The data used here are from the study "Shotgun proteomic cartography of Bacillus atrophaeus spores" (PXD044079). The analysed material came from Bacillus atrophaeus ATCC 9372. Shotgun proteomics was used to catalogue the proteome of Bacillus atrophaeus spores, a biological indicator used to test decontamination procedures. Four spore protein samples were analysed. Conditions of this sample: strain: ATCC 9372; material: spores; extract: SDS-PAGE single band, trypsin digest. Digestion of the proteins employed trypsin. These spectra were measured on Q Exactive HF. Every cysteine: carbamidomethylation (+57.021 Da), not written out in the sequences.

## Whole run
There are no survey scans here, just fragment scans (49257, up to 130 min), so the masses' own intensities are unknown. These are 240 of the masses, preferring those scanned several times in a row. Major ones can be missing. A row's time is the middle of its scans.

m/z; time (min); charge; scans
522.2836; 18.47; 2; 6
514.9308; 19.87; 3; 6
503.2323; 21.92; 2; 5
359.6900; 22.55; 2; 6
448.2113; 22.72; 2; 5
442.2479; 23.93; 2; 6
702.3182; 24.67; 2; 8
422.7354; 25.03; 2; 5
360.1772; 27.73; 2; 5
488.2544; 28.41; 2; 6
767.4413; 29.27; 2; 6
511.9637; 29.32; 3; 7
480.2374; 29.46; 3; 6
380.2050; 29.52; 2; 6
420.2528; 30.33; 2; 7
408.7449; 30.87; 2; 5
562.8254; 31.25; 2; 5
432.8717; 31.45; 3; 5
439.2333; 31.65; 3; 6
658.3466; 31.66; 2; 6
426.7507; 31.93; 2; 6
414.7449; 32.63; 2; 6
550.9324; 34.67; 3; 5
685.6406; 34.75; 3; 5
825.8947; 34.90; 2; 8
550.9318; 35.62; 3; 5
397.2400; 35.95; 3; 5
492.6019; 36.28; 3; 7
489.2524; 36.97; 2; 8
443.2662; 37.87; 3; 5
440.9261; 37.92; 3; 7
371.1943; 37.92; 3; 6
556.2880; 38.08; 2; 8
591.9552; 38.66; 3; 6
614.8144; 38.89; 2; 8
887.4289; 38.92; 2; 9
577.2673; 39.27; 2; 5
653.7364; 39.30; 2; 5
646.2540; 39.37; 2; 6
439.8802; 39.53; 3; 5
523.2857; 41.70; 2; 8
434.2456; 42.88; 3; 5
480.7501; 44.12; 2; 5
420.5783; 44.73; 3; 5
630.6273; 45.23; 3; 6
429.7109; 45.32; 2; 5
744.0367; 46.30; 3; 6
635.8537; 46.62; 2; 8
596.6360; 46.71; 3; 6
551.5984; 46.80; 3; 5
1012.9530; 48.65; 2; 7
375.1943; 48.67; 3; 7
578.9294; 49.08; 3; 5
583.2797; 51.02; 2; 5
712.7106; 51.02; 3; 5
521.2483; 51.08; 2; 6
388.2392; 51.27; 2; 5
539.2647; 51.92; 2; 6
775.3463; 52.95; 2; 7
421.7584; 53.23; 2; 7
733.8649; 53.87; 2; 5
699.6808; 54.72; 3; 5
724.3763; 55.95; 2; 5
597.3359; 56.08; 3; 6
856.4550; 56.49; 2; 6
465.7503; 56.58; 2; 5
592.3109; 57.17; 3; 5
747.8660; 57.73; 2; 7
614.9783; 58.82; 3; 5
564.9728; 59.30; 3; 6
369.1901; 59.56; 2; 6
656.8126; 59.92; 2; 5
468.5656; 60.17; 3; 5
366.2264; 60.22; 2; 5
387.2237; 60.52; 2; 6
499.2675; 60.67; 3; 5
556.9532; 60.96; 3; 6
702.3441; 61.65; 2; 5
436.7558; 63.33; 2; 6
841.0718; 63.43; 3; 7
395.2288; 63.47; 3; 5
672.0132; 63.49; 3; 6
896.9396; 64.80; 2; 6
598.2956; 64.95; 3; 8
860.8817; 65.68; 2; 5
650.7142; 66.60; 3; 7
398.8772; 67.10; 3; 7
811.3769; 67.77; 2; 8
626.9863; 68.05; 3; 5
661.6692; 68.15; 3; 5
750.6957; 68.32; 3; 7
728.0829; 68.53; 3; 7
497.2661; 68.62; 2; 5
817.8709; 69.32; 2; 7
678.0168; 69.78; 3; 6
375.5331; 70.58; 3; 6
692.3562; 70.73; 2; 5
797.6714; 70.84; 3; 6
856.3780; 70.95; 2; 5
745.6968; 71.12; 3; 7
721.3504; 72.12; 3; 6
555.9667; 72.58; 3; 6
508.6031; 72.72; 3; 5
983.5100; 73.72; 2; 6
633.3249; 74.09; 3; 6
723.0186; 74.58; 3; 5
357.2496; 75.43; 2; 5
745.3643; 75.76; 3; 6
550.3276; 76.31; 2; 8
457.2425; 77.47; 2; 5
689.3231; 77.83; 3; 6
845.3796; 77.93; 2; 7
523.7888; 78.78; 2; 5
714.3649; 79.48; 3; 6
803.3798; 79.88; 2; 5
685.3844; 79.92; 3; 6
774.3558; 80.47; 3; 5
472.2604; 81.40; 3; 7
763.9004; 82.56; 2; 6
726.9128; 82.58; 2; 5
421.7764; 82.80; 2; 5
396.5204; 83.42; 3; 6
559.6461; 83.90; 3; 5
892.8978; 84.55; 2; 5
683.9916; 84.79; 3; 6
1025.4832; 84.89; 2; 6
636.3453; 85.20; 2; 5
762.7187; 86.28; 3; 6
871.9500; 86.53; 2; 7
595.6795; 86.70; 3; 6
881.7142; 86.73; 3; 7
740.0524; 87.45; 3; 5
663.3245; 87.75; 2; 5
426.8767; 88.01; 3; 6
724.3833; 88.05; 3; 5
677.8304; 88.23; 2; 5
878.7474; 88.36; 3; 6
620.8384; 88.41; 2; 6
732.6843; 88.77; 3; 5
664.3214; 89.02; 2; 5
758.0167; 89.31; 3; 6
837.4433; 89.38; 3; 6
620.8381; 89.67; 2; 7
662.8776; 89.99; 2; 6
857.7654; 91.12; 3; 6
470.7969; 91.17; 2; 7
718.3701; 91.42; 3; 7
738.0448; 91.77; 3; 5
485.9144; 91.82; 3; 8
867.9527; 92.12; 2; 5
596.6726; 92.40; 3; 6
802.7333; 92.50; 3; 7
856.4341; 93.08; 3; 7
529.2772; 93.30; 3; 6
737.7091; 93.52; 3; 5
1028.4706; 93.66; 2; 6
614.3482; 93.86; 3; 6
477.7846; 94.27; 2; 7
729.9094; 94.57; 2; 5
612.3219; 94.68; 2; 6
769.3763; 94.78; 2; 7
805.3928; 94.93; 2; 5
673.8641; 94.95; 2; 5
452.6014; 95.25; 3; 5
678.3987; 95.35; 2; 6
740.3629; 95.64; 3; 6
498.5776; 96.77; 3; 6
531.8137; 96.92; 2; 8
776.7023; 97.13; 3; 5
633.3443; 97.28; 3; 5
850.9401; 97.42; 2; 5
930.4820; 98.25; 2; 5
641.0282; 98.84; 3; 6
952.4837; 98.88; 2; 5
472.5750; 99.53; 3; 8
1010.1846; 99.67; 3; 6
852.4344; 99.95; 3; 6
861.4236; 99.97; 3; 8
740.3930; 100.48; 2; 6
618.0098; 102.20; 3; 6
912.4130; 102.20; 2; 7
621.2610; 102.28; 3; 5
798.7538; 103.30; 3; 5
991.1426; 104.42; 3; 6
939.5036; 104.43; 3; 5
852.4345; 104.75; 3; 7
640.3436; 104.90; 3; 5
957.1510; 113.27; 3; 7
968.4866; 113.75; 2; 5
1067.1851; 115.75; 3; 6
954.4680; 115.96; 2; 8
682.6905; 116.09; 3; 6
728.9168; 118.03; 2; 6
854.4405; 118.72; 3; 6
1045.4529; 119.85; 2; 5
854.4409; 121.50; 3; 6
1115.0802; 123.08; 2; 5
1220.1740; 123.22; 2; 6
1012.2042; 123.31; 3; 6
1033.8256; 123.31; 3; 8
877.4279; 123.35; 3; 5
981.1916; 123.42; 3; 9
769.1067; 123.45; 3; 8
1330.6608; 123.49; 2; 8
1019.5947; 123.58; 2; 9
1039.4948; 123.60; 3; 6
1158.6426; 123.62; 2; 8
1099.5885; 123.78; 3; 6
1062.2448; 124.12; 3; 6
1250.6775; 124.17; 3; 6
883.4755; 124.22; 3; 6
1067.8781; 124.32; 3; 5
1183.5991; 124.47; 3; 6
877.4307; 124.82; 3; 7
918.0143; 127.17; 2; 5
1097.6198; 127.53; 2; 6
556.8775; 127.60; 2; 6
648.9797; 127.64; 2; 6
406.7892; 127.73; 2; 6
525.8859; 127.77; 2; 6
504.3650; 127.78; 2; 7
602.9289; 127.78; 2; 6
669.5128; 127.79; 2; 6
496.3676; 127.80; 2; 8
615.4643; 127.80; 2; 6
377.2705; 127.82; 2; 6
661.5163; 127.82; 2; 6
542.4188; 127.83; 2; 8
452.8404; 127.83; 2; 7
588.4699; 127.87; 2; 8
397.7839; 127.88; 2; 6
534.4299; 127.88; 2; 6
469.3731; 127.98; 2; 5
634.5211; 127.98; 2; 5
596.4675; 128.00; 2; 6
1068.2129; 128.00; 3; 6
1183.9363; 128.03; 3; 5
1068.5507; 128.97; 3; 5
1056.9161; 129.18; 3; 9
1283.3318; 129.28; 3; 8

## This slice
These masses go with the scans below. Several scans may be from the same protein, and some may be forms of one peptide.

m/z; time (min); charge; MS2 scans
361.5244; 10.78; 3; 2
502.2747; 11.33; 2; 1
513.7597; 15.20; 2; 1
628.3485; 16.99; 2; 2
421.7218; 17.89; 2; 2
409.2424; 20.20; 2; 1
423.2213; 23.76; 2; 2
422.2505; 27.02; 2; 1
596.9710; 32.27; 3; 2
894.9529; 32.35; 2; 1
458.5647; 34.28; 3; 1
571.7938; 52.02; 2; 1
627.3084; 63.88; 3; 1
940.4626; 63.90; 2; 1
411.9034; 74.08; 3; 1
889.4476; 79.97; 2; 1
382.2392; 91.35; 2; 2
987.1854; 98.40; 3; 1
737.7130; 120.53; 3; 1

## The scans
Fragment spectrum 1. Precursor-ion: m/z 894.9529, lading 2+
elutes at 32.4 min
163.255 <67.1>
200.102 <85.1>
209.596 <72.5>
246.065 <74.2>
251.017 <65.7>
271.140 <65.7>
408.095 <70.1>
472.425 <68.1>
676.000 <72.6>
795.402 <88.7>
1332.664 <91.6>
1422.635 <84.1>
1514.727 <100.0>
Fragment assignments: {"1332.664": "y(11)", "795.402": "y(14)^2", "200.102": "b(2)", "271.140": "b(3)", "1514.727": "b(14)"}
Proposed sequence: AQASVDEDKAKELEQK
ID confidence: 0.90
Close rivals: none close

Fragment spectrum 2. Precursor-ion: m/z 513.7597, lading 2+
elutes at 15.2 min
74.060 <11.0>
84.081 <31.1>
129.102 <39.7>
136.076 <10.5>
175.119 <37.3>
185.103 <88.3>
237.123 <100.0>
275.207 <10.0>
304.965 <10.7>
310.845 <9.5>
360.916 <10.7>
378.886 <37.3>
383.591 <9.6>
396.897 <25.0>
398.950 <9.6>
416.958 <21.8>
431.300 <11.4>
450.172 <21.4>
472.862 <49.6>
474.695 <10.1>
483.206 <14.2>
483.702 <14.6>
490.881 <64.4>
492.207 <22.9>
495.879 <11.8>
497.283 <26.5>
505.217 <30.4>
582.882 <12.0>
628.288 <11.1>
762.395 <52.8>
Fragment assignments: {"275.207": "y(2)", "431.300": "y(4)", "762.395": "y(7)", "129.102": "y(1)-H2O", "74.060": "a(1)", "237.123": "a(2)", "84.081": "imm K-NH3", "136.076": "imm Y"}
Proposed sequence: TYDTDGVKK
ID confidence: 0.90
Close rivals: none close

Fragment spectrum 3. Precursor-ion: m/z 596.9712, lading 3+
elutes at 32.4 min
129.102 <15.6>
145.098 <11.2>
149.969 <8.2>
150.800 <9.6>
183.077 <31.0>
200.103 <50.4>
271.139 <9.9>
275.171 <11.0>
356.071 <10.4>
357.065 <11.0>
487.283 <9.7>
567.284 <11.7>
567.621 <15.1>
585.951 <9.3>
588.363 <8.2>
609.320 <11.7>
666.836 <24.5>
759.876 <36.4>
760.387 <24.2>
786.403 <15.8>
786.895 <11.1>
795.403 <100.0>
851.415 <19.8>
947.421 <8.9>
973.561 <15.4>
The same neutral mass as scan 1, in a different charge state and at about the same time. Shared peaks include scan 1's b(2), b(3) and y(14)^2.
Fragment assignments: {"275.171": "y(2)", "973.561": "y(8)", "487.283": "y(8)^2", "609.320": "y(10)^2", "666.836": "y(11)^2", "759.876": "y(13)^2", "795.403": "y(14)^2", "200.103": "b(2)", "271.139": "b(3)", "129.102": "y(1)-H2O", "786.403": "y(14)-H2O^2", "786.895": "y(14)-NH3^2", "183.077": "b(2)-NH3"}
Proposed sequence: AQASVDEDKAKELEQK
ID confidence: 0.90
Close rivals: none close

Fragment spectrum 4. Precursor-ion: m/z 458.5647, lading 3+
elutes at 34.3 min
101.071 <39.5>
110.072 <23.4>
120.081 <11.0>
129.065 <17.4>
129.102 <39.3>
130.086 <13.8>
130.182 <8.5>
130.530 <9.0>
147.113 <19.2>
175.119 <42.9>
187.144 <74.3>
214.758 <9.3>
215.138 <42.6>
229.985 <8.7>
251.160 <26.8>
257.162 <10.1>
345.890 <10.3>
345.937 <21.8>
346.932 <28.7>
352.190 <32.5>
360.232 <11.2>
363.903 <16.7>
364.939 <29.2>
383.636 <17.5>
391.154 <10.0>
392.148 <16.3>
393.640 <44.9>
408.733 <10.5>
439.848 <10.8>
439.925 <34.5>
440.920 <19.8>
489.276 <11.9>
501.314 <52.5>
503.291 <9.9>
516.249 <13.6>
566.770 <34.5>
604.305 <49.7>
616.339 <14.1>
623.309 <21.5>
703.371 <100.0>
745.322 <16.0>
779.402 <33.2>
Fragment assignments: {"175.119": "y(1)", "501.314": "y(4)", "251.160": "y(4)^2", "616.339": "y(5)", "779.402": "y(6)", "516.249": "y(8)^2", "566.770": "y(9)^2", "623.309": "y(10)^2", "129.065": "b(2)", "101.071": "a(2)", "110.072": "imm H"}
Proposed sequence: GALTDHYDPTKR
ID confidence: 0.99
Close rivals: none close

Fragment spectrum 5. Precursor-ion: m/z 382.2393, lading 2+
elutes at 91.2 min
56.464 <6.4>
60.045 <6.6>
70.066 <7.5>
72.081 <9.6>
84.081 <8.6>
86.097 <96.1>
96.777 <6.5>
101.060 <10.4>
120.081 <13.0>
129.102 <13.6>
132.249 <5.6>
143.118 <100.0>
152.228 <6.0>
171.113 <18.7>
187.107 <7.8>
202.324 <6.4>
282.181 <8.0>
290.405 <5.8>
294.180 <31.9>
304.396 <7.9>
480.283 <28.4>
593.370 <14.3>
Fragment assignments: {"294.180": "y(2)", "480.283": "y(4)", "593.370": "y(5)", "171.113": "b(2)", "129.102": "y(1)-H2O", "143.118": "a(2)", "187.107": "SV internal", "60.045": "imm S", "72.081": "imm V", "84.081": "imm K-NH3", "86.097": "imm L/I", "120.081": "imm F"}
Proposed sequence: GLLSVFK
ID confidence: 0.90
Close rivals: none close

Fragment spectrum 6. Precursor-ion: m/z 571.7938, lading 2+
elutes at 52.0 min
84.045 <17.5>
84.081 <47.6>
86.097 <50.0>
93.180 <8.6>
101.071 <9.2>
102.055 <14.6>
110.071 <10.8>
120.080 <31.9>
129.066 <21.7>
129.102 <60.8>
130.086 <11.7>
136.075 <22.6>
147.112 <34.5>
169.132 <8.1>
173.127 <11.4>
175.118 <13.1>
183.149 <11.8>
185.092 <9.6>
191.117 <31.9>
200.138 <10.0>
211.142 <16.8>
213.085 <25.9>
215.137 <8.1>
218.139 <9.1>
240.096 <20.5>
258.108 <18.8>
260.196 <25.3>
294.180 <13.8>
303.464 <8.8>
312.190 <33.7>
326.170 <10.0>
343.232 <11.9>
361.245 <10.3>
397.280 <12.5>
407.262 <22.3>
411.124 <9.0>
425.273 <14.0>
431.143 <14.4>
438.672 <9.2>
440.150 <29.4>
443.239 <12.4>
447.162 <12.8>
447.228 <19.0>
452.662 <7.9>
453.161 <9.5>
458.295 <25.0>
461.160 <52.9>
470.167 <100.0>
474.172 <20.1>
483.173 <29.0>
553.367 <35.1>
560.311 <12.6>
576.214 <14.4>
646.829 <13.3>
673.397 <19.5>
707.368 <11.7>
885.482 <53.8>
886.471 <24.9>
Fragment assignments: {"175.118": "y(1)", "447.228": "y(4)", "560.311": "y(5)", "673.397": "y(6)", "885.482": "y(8)", "443.239": "y(8)^2", "258.108": "b(2)", "240.096": "b(2)-H2O", "453.161": "b(4)-NH3", "102.055": "a(1)", "84.045": "imm E-H2O", "86.097": "imm L/I", "101.071": "imm Q"}
Proposed sequence: EQPDLINASR
ID confidence: 0.99
Close rivals: none close

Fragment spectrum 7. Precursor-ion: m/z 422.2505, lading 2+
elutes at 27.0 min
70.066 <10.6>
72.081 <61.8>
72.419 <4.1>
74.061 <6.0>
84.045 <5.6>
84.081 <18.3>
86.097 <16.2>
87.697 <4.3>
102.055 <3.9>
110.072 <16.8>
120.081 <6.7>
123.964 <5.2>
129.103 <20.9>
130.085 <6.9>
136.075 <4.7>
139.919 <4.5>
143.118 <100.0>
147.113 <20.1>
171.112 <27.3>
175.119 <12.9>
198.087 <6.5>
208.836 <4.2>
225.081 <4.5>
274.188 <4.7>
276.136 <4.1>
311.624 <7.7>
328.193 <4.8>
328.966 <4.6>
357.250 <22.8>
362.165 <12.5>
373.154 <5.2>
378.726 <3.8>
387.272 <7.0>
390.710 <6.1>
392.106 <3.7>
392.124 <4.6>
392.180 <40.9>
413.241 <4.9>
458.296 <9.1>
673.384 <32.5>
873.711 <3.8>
Fragment assignments: {"147.113": "y(1)", "357.250": "y(3)", "458.296": "y(4)", "673.384": "y(6)", "171.112": "b(2)", "129.103": "y(1)-H2O", "130.085": "y(1)-NH3", "328.193": "y(6)-H2O^2", "143.118": "a(2)", "413.241": "parent-H2O^2", "70.066": "imm P", "72.081": "imm V", "74.061": "imm T", "84.081": "imm K-NH3", "86.097": "imm L/I"}
Proposed sequence: AVTNTPIK
ID confidence: 0.98
Close rivals: none close

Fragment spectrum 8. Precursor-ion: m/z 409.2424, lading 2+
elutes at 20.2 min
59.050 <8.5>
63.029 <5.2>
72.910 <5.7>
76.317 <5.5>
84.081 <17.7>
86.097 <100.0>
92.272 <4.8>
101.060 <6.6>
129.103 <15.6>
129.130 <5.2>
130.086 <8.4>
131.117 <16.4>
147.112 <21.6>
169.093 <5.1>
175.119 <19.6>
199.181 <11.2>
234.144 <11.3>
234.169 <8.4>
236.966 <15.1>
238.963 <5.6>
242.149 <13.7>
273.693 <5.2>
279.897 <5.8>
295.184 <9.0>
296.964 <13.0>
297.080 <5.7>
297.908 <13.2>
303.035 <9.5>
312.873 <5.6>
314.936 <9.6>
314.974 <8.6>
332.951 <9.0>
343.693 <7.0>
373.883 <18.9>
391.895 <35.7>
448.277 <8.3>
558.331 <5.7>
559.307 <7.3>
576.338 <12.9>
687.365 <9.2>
Fragment assignments: {"147.112": "y(1)", "234.144": "y(2)", "448.277": "y(4)", "576.338": "y(5)", "242.149": "b(2)", "129.103": "y(1)-H2O", "130.086": "y(1)-NH3", "558.331": "y(5)-H2O", "559.307": "y(5)-NH3", "687.365": "y(6)-NH3", "343.693": "y(6)-H2O^2", "84.081": "imm K-NH3", "86.097": "imm L/I"}
Proposed sequence: LQQTISK
ID confidence: 0.98
Close rivals: none close

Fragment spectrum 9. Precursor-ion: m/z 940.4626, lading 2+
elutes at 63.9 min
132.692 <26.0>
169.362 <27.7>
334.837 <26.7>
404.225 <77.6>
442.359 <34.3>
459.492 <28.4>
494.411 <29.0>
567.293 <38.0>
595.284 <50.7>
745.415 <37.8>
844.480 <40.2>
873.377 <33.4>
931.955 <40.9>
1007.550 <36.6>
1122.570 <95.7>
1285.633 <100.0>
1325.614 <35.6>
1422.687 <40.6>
Fragment assignments: {"404.225": "y(4)", "745.415": "y(7)", "844.480": "y(8)", "1007.550": "y(9)", "1122.570": "y(10)", "1285.633": "y(11)", "1422.687": "y(12)", "595.284": "b(5)", "873.377": "b(7)", "931.955": "parent-NH3^2"}
Proposed sequence: AKEEHYDYVILDTAGR
ID confidence: 0.90
Close rivals: none close

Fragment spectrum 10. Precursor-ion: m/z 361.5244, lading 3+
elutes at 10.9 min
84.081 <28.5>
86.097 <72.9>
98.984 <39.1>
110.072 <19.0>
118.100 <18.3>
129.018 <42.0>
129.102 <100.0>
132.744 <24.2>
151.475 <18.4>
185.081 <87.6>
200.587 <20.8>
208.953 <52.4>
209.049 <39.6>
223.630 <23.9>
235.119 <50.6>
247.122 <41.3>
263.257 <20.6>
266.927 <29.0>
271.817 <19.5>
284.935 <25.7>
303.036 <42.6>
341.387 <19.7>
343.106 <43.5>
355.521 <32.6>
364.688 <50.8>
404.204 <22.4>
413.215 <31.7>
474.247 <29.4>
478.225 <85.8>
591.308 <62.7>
Fragment assignments: {"478.225": "y(4)", "591.308": "y(5)", "364.688": "y(6)^2", "413.215": "y(7)^2", "404.204": "y(7)-H2O^2", "474.247": "b(4)-H2O", "355.521": "parent-H2O^3", "84.081": "imm K-NH3", "86.097": "imm L/I", "110.072": "imm H"}
Proposed sequence: EKPHLSSER
ID confidence: 0.99
Close rivals: none close

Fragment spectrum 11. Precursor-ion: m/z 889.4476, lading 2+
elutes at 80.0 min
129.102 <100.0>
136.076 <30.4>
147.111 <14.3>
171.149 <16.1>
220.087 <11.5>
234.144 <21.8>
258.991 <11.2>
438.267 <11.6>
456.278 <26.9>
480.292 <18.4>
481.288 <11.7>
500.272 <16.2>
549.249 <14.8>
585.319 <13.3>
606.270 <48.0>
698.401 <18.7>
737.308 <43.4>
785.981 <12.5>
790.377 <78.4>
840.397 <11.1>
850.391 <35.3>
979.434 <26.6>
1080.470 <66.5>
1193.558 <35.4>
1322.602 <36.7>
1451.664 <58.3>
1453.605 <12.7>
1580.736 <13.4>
Fragment assignments: {"147.111": "y(1)", "234.144": "y(2)", "549.249": "y(5)", "606.270": "y(6)", "737.308": "y(7)", "850.391": "y(8)", "979.434": "y(9)", "1080.470": "y(10)", "1193.558": "y(11)", "1322.602": "y(12)", "1451.664": "y(13)", "790.377": "y(14)^2", "456.278": "b(4)", "585.319": "b(5)", "698.401": "b(6)", "129.102": "y(1)-H2O", "438.267": "b(4)-H2O", "171.149": "a(2)"}
Proposed sequence: VVKEELTELMGGEESK
ID confidence: 0.99
Close rivals: none close

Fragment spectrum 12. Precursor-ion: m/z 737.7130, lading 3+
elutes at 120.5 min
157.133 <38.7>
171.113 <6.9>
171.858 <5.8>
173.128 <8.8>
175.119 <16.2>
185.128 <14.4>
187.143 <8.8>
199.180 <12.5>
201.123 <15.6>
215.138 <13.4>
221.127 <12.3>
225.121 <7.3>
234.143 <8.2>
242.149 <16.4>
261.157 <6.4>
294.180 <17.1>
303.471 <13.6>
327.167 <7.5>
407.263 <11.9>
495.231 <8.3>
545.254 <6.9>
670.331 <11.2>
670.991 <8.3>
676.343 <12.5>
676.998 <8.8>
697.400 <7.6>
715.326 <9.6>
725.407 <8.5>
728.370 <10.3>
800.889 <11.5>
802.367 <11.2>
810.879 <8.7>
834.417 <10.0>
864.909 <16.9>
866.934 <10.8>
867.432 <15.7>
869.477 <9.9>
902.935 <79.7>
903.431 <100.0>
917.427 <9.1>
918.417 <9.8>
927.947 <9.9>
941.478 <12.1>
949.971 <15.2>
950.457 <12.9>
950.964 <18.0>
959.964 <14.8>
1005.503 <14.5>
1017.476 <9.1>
Fragment assignments: {"294.180": "y(2)", "407.263": "y(3)", "800.889": "y(16)^2", "949.971": "y(20)^2", "185.128": "b(2)", "157.133": "a(2)", "242.149": "LGA internal"}
Proposed sequence: ALQGLGAAGTGPIAMALSADLFK + a potassium ion in place of a proton (+37.956 Da) (site open)
ID confidence: 0.40
Close rivals: something unlisted, 0.60

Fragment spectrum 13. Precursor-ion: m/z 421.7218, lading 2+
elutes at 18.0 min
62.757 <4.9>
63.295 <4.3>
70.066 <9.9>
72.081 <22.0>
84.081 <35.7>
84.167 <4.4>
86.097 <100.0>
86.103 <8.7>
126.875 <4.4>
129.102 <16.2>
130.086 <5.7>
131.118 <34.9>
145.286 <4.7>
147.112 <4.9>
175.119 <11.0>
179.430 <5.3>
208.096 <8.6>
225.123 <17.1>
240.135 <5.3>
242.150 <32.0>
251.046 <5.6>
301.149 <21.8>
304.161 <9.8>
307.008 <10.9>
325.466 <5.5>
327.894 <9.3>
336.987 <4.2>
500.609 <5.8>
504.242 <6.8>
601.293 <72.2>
Fragment assignments: {"175.119": "y(1)", "304.161": "y(2)", "504.242": "y(4)", "601.293": "y(5)", "301.149": "y(5)^2", "242.150": "b(2)", "225.123": "b(2)-NH3", "70.066": "imm P", "86.097": "imm L/I"}
Proposed sequence: LQPAEER
ID confidence: 0.95
Close rivals: none close

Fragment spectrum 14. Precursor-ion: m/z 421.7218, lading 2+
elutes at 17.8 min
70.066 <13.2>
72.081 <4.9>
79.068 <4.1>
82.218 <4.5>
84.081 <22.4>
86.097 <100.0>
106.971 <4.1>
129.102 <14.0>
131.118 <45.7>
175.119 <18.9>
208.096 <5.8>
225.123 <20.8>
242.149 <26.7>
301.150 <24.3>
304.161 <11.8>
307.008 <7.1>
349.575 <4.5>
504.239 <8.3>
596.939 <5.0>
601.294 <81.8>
Same precursor as scan 13 and at about the same time. Recurring here: that scan's b(2), y(1), y(2), y(4), y(5) and y(5)^2.
Fragment assignments: {"175.119": "y(1)", "304.161": "y(2)", "504.239": "y(4)", "601.294": "y(5)", "301.150": "y(5)^2", "242.149": "b(2)", "225.123": "b(2)-NH3", "70.066": "imm P", "86.097": "imm L/I"}
Proposed sequence: LQPAEER
ID confidence: 0.99
Close rivals: none close

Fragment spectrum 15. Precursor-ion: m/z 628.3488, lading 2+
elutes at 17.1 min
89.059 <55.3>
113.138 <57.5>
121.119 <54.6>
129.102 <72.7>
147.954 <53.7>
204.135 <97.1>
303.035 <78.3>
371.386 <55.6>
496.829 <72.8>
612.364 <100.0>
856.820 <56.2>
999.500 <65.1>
Fragment assignments: {"204.135": "y(2)", "612.364": "y(6)", "999.500": "y(9)", "129.102": "y(1)-H2O"}
Proposed sequence: KKEEEPPTIGK
ID confidence: 0.90
Close rivals: none close

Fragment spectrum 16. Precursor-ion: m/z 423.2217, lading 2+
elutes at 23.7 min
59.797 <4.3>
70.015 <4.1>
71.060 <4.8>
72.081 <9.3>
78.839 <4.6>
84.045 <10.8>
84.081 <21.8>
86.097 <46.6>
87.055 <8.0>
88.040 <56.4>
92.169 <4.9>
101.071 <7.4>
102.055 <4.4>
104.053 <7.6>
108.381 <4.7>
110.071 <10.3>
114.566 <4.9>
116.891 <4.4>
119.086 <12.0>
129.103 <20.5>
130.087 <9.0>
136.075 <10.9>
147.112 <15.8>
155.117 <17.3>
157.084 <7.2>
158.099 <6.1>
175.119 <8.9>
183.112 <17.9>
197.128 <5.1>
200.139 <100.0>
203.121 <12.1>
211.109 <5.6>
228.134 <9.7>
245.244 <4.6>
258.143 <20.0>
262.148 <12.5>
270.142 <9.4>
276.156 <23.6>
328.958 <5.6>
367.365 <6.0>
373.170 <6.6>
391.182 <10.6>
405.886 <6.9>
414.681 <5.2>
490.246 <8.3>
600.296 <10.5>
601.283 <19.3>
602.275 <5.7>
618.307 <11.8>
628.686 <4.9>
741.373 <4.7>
Fragment assignments: {"147.112": "y(1)", "276.156": "y(2)", "391.182": "y(3)", "490.246": "y(4)", "618.307": "y(5)", "228.134": "b(2)", "129.103": "y(1)-H2O", "130.087": "y(1)-NH3", "258.143": "y(2)-H2O", "373.170": "y(3)-H2O", "600.296": "y(5)-H2O", "601.283": "y(5)-NH3", "211.109": "b(2)-NH3", "87.055": "a(1)", "200.139": "a(2)", "72.081": "imm V", "84.045": "imm E-H2O", "84.081": "imm K-NH3", "86.097": "imm L/I", "88.040": "imm D", "101.071": "imm Q", "102.055": "imm E"}
Proposed sequence: NIQVDEK
ID confidence: 0.99
Close rivals: none close

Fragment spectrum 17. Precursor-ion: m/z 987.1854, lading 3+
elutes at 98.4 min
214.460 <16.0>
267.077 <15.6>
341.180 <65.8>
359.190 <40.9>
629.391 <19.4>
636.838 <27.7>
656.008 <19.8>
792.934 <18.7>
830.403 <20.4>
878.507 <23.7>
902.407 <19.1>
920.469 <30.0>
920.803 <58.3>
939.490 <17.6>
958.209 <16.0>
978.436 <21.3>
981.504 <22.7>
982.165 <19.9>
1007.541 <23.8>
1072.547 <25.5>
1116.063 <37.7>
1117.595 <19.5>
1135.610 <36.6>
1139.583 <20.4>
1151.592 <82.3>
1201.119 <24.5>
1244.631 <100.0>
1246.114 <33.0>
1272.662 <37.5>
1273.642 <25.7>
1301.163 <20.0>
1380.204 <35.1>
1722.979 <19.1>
Fragment assignments: {"878.507": "y(8)", "1007.541": "y(9)", "1135.610": "y(10)", "1272.662": "y(11)", "636.838": "y(11)^2", "792.934": "y(14)^2", "939.490": "y(17)^2", "1072.547": "y(19)^2", "1116.063": "y(20)^2", "1151.592": "y(21)^2", "1201.119": "y(22)^2", "1244.631": "y(23)^2", "1301.163": "y(24)^2", "1380.204": "y(26)^2", "920.469": "y(26)^3", "359.190": "b(4)", "1117.595": "y(10)-H2O", "341.180": "b(4)-H2O", "981.504": "parent-NH3^3", "920.803": "y(26)^3 iso1"}
Proposed sequence: SISAISVASHEVGHALQHQESYGALVLR
ID confidence: 0.90
Close rivals: none close

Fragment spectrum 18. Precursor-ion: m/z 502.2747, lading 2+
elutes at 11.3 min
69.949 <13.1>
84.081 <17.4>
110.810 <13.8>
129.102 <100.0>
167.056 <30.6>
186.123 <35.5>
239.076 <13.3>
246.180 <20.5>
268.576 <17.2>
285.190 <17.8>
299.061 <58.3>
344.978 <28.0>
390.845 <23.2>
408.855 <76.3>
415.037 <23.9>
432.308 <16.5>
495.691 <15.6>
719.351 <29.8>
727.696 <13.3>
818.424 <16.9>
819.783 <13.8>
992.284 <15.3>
Fragment assignments: {"246.180": "y(2)", "719.351": "y(6)", "818.424": "y(7)", "186.123": "b(2)", "285.190": "b(3)", "129.102": "y(1)-H2O", "84.081": "imm K-NH3"}
Proposed sequence: GKVTEQDVK
ID confidence: 0.90
Close rivals: none close

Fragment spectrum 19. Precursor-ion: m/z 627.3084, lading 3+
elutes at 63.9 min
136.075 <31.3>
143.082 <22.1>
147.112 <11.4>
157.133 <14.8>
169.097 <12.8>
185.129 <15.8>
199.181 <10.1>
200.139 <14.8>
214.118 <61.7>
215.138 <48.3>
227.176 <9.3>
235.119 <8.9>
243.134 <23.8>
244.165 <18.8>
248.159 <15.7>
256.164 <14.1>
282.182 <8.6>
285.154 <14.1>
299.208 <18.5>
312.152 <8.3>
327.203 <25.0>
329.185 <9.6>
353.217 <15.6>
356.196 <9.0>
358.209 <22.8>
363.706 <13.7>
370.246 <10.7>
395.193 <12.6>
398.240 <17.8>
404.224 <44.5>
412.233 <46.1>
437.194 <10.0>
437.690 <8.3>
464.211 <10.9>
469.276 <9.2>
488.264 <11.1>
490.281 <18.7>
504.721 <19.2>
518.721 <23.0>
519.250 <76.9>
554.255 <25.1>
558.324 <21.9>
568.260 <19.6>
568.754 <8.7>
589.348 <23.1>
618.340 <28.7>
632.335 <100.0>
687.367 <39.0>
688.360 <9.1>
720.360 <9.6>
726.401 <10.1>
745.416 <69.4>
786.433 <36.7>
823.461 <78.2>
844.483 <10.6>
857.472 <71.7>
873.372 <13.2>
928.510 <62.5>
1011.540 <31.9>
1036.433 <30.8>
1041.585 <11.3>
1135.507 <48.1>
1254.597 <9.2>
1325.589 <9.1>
Same neutral mass as scan 9, in a different charge state and at about the same time. Recurring here: that scan's b(7), y(4), y(7) and y(8).
Fragment assignments: {"404.224": "y(4)", "519.250": "y(5)", "632.335": "y(6)", "745.416": "y(7)", "844.483": "y(8)", "200.139": "b(2)", "329.185": "b(3)", "873.372": "b(7)", "437.194": "b(7)^2", "1036.433": "b(8)", "518.721": "b(8)^2", "1135.507": "b(9)", "568.260": "b(9)^2", "312.152": "b(3)-NH3", "136.075": "imm Y"}
Proposed sequence: AKEEHYDYVILDTAGR
ID confidence: 0.99
Close rivals: none close

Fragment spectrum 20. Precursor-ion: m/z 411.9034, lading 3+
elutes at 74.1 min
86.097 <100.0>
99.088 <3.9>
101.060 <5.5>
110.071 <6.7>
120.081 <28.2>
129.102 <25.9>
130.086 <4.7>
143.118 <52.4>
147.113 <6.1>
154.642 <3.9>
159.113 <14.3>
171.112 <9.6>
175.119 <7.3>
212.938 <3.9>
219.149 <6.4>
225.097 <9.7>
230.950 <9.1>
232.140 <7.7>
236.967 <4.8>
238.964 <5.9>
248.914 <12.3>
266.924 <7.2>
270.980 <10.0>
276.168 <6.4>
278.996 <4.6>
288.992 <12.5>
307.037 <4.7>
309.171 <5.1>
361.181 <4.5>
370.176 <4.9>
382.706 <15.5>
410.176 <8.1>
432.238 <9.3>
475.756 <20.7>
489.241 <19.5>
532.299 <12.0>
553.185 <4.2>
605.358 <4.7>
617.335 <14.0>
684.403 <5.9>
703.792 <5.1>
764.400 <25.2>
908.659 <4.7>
Fragment assignments: {"175.119": "y(1)", "232.140": "y(2)", "361.181": "y(3)", "489.241": "y(4)", "617.335": "y(5)", "309.171": "y(5)^2", "764.400": "y(6)", "382.706": "y(6)^2", "432.238": "y(7)^2", "475.756": "y(8)^2", "532.299": "y(9)^2", "171.112": "b(2)", "143.118": "a(2)", "276.168": "FK internal", "86.097": "imm L/I", "120.081": "imm F"}
Proposed sequence: GLLSVFKQEGR
ID confidence: 0.99
Close rivals: none close

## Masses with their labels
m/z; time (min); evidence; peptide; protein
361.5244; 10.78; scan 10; EKPHLSSER; Efflux transporter (A0ABM5LUR3)
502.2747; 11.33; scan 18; GKVTEQDVK; ffh
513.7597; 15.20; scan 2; TYDTDGVKK; Efflux transporter (A0ABM5LUR3)
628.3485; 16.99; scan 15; KKEEEPPTIGK; Efflux transporter (A0ABM5LUR3)
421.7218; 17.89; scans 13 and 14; LQPAEER; Efflux transporter (A0ABM5LUR3)
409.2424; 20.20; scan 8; LQQTISK; ffh
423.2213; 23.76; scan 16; NIQVDEK; ffh
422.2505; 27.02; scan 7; AVTNTPIK; ffh
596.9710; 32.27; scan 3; AQASVDEDKAKELEQK; ffh
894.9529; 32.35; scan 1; AQASVDEDKAKELEQK; ffh
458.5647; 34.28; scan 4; GALTDHYDPTKR; Metal-dependent protease/peptidase (A0ABM5M0E6)
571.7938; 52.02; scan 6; EQPDLINASR; ffh
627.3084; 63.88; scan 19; AKEEHYDYVILDTAGR; ffh
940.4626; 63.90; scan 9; AKEEHYDYVILDTAGR; ffh
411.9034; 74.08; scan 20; GLLSVFKQEGR; Efflux transporter (A0ABM5LUR3)
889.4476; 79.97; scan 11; VVKEELTELMGGEESK; ffh
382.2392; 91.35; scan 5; GLLSVFK; Efflux transporter (A0ABM5LUR3)
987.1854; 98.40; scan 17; SISAISVASHEVGHALQHQESYGALVLR; Metal-dependent protease/peptidase (A0ABM5M0E6)
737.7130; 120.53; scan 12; ALQGLGAAGTGPIAMALSADLFK + a potassium ion in place of a proton (+37.956 Da) (site open) (only a guess); Efflux transporter (A0ABM5LUR3), if the peptide is right

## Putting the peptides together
- Scans 1, 3, 6, 7, 8, 9, 11, 16, 18 and 19: 8 peptides of Signal recognition particle protein (ffh, A0ABN3Z955). These scans cover residues 10-16, 21-29, 78-93, 180-195, 265-272, 308-323, 365-371 and 389-398 of its 446 residues.
- Scans 2, 5, 10, 13, 14, 15 and 20: 6 peptides of Efflux transporter (BATR1942_03125, A0ABM5LUR3). These scans cover residues 189-199, 203-213, 243-251 and 403-418 of its 418 residues. Scan 12 may belong here too.
- Scans 4 and 17: 2 peptides of Metal-dependent protease/peptidase (BATR1942_13490, A0ABM5M0E6). These scans cover residues 62-73 and 86-113 of its 225 residues.